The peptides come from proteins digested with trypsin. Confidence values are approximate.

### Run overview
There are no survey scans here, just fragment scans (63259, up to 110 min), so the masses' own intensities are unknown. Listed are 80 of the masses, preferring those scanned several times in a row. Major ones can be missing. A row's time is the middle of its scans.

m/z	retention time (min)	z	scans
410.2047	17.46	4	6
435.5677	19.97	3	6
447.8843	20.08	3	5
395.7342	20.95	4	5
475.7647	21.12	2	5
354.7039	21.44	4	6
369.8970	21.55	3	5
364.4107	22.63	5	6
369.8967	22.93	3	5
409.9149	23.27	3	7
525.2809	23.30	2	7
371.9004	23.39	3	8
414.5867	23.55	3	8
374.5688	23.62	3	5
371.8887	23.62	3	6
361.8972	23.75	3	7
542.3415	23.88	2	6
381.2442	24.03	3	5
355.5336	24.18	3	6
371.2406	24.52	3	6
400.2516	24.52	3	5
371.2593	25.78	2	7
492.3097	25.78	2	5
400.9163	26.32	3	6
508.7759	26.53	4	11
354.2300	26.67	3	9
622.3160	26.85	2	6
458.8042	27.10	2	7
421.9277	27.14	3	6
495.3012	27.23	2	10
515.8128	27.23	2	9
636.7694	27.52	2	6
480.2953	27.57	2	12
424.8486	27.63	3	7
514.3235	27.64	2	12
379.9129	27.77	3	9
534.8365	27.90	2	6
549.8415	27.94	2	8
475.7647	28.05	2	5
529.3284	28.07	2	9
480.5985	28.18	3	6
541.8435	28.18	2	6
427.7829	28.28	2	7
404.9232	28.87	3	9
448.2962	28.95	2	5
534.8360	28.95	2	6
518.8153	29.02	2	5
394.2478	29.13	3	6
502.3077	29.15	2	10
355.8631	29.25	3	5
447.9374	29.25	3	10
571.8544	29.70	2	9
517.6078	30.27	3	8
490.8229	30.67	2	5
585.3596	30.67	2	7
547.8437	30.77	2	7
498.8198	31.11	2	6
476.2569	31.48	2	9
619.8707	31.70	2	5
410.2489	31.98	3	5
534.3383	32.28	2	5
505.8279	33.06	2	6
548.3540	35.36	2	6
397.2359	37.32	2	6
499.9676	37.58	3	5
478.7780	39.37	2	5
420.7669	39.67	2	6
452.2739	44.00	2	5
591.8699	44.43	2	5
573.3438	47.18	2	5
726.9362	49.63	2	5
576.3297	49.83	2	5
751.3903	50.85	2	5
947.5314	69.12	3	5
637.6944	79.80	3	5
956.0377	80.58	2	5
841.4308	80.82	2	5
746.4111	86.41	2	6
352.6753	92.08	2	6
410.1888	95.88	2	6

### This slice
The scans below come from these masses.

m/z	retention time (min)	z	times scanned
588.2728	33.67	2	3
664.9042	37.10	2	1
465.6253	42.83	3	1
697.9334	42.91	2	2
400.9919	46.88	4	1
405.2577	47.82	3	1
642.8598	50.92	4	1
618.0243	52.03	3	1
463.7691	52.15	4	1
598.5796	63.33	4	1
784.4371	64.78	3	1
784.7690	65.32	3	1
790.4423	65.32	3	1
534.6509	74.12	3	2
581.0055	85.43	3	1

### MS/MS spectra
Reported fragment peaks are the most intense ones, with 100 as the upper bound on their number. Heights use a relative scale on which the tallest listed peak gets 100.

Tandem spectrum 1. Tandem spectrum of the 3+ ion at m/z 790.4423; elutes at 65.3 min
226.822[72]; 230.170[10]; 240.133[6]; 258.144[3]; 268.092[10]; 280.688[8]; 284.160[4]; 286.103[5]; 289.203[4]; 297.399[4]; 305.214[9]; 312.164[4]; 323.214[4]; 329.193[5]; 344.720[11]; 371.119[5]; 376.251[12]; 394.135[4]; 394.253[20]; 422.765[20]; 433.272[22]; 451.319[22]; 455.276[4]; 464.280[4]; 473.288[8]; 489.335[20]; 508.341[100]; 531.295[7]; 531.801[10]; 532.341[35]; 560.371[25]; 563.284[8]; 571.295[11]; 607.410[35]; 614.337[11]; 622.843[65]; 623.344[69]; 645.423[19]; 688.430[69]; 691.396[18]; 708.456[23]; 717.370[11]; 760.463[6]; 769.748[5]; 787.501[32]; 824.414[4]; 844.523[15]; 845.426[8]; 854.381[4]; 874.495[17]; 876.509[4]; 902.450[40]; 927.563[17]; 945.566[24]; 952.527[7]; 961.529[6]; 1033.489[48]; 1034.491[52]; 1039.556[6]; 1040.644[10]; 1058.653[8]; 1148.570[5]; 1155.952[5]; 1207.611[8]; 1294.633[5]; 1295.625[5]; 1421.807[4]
Proposed peptide: [+304.2071]-AIAQVGTISANSDETVGK[+304.2071]
Probability: 99%
Marked peaks:
451.319 y1
508.341 y2
607.410 y3
708.456 y4
952.527 y6
1039.556 y7
376.251 b1
489.335 b2
560.371 b3
688.430 b4
787.501 b5
844.523 b6
945.566 b7
1058.653 b8
1207.611 y9-17
1294.633 y10-17
927.563 b7-18
1040.644 b8-18
240.133 VGT-18 internal
258.144 VGT internal
305.214 cleaved tag

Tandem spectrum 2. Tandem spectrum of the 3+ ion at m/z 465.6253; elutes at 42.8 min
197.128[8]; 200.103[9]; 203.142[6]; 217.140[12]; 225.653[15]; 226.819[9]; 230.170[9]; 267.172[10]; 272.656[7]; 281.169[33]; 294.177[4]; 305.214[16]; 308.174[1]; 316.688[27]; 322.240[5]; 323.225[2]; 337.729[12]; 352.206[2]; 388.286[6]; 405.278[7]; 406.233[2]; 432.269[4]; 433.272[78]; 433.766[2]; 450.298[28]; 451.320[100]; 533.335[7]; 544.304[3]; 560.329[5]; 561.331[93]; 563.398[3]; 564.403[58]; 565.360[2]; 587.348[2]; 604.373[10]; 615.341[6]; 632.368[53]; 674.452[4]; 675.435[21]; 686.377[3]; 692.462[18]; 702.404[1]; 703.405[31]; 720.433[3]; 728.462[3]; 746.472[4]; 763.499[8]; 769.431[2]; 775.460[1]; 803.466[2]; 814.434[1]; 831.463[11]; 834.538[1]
Proposed peptide: [+304.2071]-QQAAQLK[+304.2071]
Probability: 99%
Marked peaks:
451.320 y1
564.403 y2
692.462 y3
763.499 y4
834.538 y5
433.272 b1
561.331 b2
632.368 b3
703.405 b4
831.463 b5
674.452 y3-18
675.435 y3-17
746.472 y4-17
544.304 b2-17
615.341 b3-17
686.377 b4-17
814.434 b5-17
405.278 a1
533.335 a2
604.373 a3
803.466 a5
200.103 QA internal
305.214 cleaved tag

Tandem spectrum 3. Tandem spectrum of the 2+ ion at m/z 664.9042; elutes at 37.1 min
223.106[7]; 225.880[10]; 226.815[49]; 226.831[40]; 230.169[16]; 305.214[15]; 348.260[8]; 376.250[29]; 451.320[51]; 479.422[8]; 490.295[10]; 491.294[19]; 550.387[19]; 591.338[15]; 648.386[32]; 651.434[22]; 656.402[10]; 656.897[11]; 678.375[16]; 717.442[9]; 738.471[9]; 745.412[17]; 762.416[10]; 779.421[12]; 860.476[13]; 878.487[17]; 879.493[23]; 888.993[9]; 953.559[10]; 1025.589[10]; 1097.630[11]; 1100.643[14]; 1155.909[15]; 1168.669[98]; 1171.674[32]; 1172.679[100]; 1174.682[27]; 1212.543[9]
Proposed peptide: [+304.2071]-ANTSTVK[+304.2071]
Probability: 99%
Marked peaks:
451.320 y1
550.387 y2
651.434 y3
738.471 y4
953.559 y6
376.250 b1
490.295 b2
591.338 b3
678.375 b4
779.421 b5
878.487 b6
860.476 b6-18
348.260 a1
305.214 cleaved tag

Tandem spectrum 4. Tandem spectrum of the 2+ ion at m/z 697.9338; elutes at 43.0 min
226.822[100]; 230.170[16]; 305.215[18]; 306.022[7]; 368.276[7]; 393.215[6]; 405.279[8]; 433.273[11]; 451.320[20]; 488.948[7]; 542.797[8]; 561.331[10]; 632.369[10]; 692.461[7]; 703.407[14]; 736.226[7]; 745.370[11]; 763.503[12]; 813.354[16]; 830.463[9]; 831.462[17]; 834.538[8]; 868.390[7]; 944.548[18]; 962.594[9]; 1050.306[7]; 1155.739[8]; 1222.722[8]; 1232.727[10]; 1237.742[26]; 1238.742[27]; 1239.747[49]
The same neutral mass as scan 2, at another charge and at about the same time. The peaks in common include that scan's b2, b3, b4, b5, y1, y3, y4 and y5.
Proposed peptide: [+304.2071]-QQAAQLK[+304.2071]
Probability: 99%
Marked peaks:
451.320 y1
692.461 y3
763.503 y4
834.538 y5
962.594 y6
433.273 b1
561.331 b2
632.369 b3
703.407 b4
831.462 b5
944.548 b6
405.279 a1
305.215 cleaved tag

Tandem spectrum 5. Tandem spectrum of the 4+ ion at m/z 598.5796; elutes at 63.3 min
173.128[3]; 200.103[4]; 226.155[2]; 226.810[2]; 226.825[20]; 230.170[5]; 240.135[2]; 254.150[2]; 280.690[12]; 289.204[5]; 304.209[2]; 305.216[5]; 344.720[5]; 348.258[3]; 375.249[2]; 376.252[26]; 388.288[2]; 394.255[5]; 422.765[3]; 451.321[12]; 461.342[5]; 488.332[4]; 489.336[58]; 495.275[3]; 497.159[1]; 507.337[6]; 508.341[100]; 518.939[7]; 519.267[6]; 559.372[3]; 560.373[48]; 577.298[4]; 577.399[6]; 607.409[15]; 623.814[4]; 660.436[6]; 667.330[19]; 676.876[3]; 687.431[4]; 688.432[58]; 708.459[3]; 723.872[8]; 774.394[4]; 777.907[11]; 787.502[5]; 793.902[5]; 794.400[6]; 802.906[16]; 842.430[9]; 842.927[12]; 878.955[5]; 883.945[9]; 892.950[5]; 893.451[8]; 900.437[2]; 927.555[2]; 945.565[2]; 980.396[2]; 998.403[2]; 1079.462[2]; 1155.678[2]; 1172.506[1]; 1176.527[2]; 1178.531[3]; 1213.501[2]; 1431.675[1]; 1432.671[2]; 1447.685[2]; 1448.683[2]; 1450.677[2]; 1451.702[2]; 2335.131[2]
Compared with scan 1, this peptide measures about 21.98 Da heavier. The peaks in common include scan 1's b3, b4, b5, b7, y1, y2, y3 and y4.
Proposed peptide: [+304.2071]-AIAQVGTISANSDETVGK[+304.2071] with a sodium ion in place of a proton (+21.982 Da) (unlocalised)
Probability: 90%
Marked peaks:
451.321 y1
508.341 y2
607.409 y3
304.209 y3^2
708.459 y4
623.814 y9^2
667.330 y10^2
723.872 y11^2
774.394 y12^2
802.906 y13^2
376.252 b1
489.336 b2
560.373 b3
688.432 b4
787.502 b5
945.565 b7
793.902 y13-18^2
794.400 y13-17^2
927.555 b7-18
348.258 a1
461.342 a2
660.436 a4
200.103 AQ internal
305.216 cleaved tag

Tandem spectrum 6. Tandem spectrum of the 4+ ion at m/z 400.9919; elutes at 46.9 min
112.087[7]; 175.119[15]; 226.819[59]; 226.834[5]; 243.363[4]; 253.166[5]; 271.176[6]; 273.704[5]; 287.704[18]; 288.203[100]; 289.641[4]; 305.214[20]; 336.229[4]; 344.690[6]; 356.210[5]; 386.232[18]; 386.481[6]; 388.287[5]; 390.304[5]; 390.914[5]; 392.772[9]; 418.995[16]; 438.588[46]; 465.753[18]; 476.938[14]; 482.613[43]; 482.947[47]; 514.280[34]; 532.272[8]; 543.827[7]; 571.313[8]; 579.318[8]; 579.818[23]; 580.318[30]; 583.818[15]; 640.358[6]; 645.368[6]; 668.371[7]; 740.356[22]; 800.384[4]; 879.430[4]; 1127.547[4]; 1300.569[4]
Proposed peptide: [+304.2071]-LRPLEREDLR
Probability: 99%
Marked peaks:
175.119 y1
288.203 y2
532.272 y4
344.690 y5^2
465.753 y7^2
514.280 y8^2
287.704 b2^2
336.229 b3^2
392.772 b4^2
438.588 b8^3
271.176 y2-17
800.384 y6-17
583.818 y9-17^2
390.304 a1
740.356 PLERED internal
112.087 imm. R-17
305.214 cleaved tag

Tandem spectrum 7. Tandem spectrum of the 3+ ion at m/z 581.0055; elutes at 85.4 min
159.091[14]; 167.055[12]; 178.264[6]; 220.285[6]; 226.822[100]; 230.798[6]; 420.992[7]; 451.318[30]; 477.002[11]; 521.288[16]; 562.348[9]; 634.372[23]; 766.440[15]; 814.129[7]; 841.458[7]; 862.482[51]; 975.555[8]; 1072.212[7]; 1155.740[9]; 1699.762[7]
Proposed peptide: [+304.2071]-TDIIDIWEK[+304.2071]
Probability: 99%
Marked peaks:
451.318 y1
766.440 y3
521.288 b2
634.372 b3
862.482 b5
562.348 y2-18
159.091 imm. W

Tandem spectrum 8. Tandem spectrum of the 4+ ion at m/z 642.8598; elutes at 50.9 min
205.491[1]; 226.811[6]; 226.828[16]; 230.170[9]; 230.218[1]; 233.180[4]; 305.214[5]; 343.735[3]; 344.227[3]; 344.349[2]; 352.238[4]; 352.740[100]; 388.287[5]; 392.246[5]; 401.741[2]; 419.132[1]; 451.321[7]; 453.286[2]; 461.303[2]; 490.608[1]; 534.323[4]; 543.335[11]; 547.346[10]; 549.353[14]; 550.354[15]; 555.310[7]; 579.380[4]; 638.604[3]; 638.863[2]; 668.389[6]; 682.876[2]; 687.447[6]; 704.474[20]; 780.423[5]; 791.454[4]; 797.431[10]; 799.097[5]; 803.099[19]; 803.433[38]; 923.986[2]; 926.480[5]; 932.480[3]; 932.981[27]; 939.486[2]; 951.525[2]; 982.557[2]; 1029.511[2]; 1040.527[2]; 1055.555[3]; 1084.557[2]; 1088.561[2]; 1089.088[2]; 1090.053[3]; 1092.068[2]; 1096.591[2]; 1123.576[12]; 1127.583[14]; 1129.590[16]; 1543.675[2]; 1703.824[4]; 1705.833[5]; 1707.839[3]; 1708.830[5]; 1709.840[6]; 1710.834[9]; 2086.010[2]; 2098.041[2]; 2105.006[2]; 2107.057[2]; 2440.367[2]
Proposed peptide: [+304.2071]-SYLEENK[+304.2071]NYDPK[+304.2071]R
Probability: 99%
Marked peaks:
704.474 y3
352.740 y3^2
982.557 y5
1096.591 y6
1089.088 y12^2
392.246 b1
555.310 b2
668.389 b3
797.431 b4
926.480 b5
1040.527 b6
932.981 b10^2
687.447 y3-17
344.227 y3-17^2
401.741 y4-17^2
923.986 b10-18^2
638.604 precursor-17^4
305.214 cleaved tag

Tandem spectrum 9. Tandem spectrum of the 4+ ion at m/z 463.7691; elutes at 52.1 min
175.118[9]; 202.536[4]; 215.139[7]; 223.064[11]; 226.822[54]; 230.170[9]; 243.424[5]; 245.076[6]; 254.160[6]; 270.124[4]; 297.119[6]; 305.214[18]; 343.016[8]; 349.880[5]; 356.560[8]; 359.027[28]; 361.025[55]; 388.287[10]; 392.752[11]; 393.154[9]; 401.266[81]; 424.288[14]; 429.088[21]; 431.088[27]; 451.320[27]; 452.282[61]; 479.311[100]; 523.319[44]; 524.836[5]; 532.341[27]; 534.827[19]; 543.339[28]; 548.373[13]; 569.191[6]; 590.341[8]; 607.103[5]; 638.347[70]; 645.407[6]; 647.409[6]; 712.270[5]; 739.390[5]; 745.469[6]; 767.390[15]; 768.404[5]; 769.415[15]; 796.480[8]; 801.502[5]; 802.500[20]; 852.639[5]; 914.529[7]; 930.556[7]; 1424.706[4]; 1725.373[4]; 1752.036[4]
Proposed peptide: [+304.2071]-FADEQGVPRPK[+304.2071]
Probability: 99%
Marked peaks:
451.320 y1
548.373 y2
401.266 y4^2
479.311 y6^2
543.339 y7^2
452.282 b1
523.319 b2
638.347 b3
767.390 b4
392.752 y4-17^2
534.827 y7-17^2
424.288 a1
739.390 a4
245.076 DE internal
254.160 PR internal
305.214 cleaved tag

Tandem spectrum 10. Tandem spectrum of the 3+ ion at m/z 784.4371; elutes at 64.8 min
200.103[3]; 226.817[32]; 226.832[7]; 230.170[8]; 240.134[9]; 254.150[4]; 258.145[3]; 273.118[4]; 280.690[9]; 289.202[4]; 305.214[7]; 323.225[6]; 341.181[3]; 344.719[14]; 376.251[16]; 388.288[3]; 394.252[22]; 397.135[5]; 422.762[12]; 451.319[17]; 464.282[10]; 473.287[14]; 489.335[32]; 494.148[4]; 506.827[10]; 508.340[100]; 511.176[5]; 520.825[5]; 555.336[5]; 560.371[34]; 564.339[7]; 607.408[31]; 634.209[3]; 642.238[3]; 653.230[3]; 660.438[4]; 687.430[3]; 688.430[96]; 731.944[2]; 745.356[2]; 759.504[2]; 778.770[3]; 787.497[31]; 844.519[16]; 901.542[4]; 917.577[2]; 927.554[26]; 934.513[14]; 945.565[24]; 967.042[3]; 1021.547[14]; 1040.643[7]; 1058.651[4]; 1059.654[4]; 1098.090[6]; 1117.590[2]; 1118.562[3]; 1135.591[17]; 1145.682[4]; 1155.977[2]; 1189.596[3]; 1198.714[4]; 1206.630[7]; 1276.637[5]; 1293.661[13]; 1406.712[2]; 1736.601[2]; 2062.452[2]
Proposed peptide: [+304.2071]-AIAQVGTISANSD[-18.0106]ETVGK[+304.2071]
Probability: 40%
Other possibilities: [+304.2071]-AIAQVGTISANSDET[-18.0106]VGK[+304.2071] [30%]; [+304.2071]-AIAQVGTISANSDE[-18.0106]TVGK[+304.2071] [15%]; something else [15%]
Localization is not certain.
Marked peaks for the leading candidate:
451.319 y1
508.340 y2
607.408 y3
934.513 y6
1021.547 y7
1135.591 y8
1206.630 y9
1293.661 y10
376.251 b1
489.335 b2
560.371 b3
688.430 b4
787.497 b5
844.519 b6
945.565 b7
1058.651 b8
1145.682 b9
1118.562 y8-17
1189.596 y9-17
1276.637 y10-17
927.554 b7-18
1040.643 b8-18
1198.714 b10-18
660.438 a4
759.504 a5
917.577 a7
778.770 precursor-17^3
200.103 AQ internal
240.134 VGT-18 internal
258.145 VGT internal
273.118 SAN internal
305.214 cleaved tag
1059.654 b8 M+1

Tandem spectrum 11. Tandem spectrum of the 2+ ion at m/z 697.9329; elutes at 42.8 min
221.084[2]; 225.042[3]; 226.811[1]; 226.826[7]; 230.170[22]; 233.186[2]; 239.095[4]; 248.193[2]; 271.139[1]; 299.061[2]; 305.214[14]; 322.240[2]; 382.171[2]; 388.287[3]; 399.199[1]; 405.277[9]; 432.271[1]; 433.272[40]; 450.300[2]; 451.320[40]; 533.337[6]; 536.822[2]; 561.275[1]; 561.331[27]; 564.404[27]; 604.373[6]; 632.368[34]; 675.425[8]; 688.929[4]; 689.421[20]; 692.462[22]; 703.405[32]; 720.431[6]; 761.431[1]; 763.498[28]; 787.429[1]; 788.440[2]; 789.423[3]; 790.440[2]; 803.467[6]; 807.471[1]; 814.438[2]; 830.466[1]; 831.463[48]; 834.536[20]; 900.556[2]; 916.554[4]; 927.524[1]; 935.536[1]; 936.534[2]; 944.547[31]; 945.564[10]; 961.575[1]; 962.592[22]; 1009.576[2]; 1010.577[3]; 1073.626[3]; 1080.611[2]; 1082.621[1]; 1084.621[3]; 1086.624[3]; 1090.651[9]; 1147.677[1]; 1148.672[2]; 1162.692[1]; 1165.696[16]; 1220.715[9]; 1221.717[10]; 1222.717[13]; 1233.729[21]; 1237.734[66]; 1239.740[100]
The same precursor as scan 4 and at about the same time. Shared peaks include that scan's b4, b5, b6, y1, y3, y4, y5 and y6.
Proposed peptide: [+304.2071]-QQAAQLK[+304.2071]
Probability: 99%
Marked peaks:
451.320 y1
564.404 y2
692.462 y3
763.498 y4
834.536 y5
962.592 y6
433.272 b1
561.331 b2
632.368 b3
703.405 b4
831.463 b5
944.547 b6
945.564 y6-17
814.438 b5-17
927.524 b6-17
405.277 a1
533.337 a2
604.373 a3
803.467 a5
916.554 a6
688.929 precursor-18^2
689.421 precursor-17^2
271.139 QAA internal
399.199 QAAQ internal
305.214 cleaved tag

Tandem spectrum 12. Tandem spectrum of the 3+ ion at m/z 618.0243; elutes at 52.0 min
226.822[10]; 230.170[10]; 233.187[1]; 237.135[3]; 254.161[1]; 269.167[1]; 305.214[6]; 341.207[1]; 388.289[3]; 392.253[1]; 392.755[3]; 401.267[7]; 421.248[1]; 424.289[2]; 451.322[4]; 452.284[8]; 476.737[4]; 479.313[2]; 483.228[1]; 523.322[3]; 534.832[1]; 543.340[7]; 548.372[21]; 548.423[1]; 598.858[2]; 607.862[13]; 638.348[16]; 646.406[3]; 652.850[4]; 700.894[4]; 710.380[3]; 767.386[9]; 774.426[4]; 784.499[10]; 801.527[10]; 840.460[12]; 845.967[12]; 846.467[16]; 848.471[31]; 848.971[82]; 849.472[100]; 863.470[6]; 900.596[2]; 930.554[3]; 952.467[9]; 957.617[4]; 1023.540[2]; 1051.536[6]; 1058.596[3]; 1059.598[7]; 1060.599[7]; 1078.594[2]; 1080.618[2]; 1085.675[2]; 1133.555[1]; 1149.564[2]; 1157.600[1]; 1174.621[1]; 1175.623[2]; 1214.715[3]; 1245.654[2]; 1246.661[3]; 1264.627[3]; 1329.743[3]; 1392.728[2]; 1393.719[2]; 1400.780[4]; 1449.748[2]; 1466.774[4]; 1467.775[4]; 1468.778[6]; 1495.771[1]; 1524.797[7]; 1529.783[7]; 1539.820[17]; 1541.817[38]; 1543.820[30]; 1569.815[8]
Same neutral mass as scan 9, in a different charge state and at about the same time. Recurring here: scan 9's b2, b3, b4, y1, y2, y4^2, y6^2 and y7^2.
Proposed peptide: [+304.2071]-FADEQGVPRPK[+304.2071]
Probability: 99%
Marked peaks:
451.322 y1
548.372 y2
801.527 y4
401.267 y4^2
900.596 y5
957.617 y6
479.313 y6^2
1085.675 y7
543.340 y7^2
1214.715 y8
607.862 y8^2
1329.743 y9
1400.780 y10
700.894 y10^2
452.284 b1
523.322 b2
638.348 b3
767.386 b4
952.467 b6
1051.536 b7
652.850 b9^2
784.499 y4-17
392.755 y4-17^2
534.832 y7-17^2
598.858 y8-18^2
424.289 a1
1023.540 a7
305.214 cleaved tag

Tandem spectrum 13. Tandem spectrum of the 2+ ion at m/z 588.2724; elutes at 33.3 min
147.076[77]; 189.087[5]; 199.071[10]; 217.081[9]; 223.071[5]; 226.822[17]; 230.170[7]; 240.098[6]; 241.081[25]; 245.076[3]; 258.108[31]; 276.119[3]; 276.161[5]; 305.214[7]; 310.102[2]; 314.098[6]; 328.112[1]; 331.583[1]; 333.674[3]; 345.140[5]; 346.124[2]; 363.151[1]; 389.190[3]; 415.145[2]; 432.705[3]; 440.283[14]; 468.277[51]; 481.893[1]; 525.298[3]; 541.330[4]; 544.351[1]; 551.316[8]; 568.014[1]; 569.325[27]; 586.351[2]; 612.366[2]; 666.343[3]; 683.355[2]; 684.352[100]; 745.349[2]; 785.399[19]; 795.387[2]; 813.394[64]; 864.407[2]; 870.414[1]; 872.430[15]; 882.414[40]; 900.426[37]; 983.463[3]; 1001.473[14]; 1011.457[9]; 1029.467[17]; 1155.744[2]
Proposed peptide: [+304.2071]-YTDESEQ
Probability: 99%
Marked peaks:
147.076 y1
276.119 y2
363.151 y3
468.277 b1
569.325 b2
684.352 b3
813.394 b4
900.426 b5
1029.467 b6
258.108 y2-18
345.140 y3-18
346.124 y3-17
551.316 b2-18
666.343 b3-18
795.387 b4-18
882.414 b5-18
1011.457 b6-18
440.283 a1
541.330 a2
785.399 a4
872.430 a5
1001.473 a6
189.087 TD-28 internal
199.071 TD-18 internal
217.081 TD internal
245.076 DE internal
305.214 cleaved tag

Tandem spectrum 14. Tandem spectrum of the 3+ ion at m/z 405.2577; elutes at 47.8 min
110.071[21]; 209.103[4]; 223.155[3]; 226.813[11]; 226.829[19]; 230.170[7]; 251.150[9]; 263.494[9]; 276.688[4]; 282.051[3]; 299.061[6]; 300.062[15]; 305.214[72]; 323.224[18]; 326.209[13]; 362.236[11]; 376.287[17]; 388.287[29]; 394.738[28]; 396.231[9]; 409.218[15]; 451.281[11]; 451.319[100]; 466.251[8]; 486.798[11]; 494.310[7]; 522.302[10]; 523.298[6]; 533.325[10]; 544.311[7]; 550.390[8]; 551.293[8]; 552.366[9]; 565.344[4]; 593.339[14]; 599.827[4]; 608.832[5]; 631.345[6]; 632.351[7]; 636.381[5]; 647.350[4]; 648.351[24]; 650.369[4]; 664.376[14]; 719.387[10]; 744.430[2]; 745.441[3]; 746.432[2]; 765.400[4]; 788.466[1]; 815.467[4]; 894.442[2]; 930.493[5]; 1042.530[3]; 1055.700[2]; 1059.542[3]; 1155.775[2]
Proposed peptide: GTLHIAAVK[+304.2071]
Probability: 99%
Marked peaks:
451.319 y1
550.390 y2
409.218 b4
522.302 b5
593.339 b6
664.376 b7
494.310 a5
565.344 a6
636.381 a7
110.071 imm. H
305.214 cleaved tag

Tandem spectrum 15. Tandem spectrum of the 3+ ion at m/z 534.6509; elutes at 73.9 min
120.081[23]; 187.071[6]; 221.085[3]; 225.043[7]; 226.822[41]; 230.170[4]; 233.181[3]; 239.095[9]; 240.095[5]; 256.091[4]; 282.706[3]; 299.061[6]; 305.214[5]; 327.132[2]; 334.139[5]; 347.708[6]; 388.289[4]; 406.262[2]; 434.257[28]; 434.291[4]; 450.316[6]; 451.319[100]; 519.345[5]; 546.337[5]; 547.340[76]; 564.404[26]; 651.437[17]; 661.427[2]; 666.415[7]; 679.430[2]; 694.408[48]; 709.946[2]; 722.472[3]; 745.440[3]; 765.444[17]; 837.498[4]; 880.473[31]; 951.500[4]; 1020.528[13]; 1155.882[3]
Proposed peptide: [+304.2071]-ELFADASIK[+304.2071]
Probability: 99%
Marked peaks:
451.319 y1
564.404 y2
282.706 y2^2
651.437 y3
722.472 y4
837.498 y5
434.257 b1
547.340 b2
694.408 b3
765.444 b4
880.473 b5
951.500 b6
434.291 y1-17
1020.528 b7-18
406.262 a1
519.345 a2
666.415 a3
187.071 AD internal
334.139 FAD internal
120.081 imm. F
305.214 cleaved tag

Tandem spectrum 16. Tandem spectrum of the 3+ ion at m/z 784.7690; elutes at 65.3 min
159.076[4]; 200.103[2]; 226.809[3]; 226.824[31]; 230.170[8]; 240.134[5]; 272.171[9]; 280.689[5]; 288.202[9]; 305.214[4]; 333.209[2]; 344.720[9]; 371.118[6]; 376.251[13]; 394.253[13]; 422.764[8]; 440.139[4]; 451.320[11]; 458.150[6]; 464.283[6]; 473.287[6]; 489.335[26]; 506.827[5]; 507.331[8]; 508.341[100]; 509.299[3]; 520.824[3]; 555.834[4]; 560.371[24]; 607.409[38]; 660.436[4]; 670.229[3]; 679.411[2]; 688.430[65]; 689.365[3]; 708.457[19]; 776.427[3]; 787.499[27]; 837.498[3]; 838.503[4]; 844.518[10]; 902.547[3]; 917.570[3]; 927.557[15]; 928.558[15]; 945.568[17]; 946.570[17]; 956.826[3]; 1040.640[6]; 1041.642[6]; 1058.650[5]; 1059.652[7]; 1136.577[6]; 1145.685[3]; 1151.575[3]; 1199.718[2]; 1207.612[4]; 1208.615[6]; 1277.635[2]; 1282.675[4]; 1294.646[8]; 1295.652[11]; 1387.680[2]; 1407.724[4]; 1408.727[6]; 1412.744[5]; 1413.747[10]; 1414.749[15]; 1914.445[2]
Compared with scan 1, this peptide measures about 17.02 Da lighter. Shared peaks include that scan's b5, b6, b7, b8, y1, y2, y3 and y4.
Proposed peptide: [+304.2071]-AIAQVGTISAN[-17.0265]SDETVGK[+304.2071]
Probability: 70%
Other possibilities: something else [30%]
Marked peaks:
451.320 y1
508.341 y2
607.409 y3
708.457 y4
837.498 y5
1136.577 y8
1207.612 y9
1294.646 y10
1407.724 y11
376.251 b1
489.335 b2
560.371 b3
688.430 b4
787.499 b5
844.518 b6
945.568 b7
1058.650 b8
1145.685 b9
927.557 b7-18
1040.640 b8-18
660.436 a4
917.570 a7
159.076 GT internal
200.103 AQ internal
371.118 AN[-17.0265]SD internal
305.214 cleaved tag
928.558 b7-18 M+1
946.570 b7 M+1
1041.642 b8-18 M+1
1059.652 b8 M+1
1208.615 y9 M+1
1295.652 y10 M+1
1408.727 y11 M+1

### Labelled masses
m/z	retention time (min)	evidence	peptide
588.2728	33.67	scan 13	[+304.2071]-YTDESEQ
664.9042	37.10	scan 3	[+304.2071]-ANTSTVK[+304.2071]
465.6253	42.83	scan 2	[+304.2071]-QQAAQLK[+304.2071]
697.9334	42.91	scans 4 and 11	[+304.2071]-QQAAQLK[+304.2071]
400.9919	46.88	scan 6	[+304.2071]-LRPLEREDLR
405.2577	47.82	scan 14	GTLHIAAVK[+304.2071]
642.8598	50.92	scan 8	[+304.2071]-SYLEENK[+304.2071]NYDPK[+304.2071]R
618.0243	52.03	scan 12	[+304.2071]-FADEQGVPRPK[+304.2071]
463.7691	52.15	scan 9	[+304.2071]-FADEQGVPRPK[+304.2071]
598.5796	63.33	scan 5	[+304.2071]-AIAQVGTISANSDETVGK[+304.2071] and a sodium ion in place of a proton (+21.982 Da), position not fixed by the fragments
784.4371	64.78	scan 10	[+304.2071]-AIAQVGTISANSD[-18.0106]ETVGK[+304.2071] (site uncertain)
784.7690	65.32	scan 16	[+304.2071]-AIAQVGTISAN[-17.0265]SDETVGK[+304.2071] (uncertain)
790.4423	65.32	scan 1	[+304.2071]-AIAQVGTISANSDETVGK[+304.2071]
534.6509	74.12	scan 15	[+304.2071]-ELFADASIK[+304.2071]
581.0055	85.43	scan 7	[+304.2071]-TDIIDIWEK[+304.2071]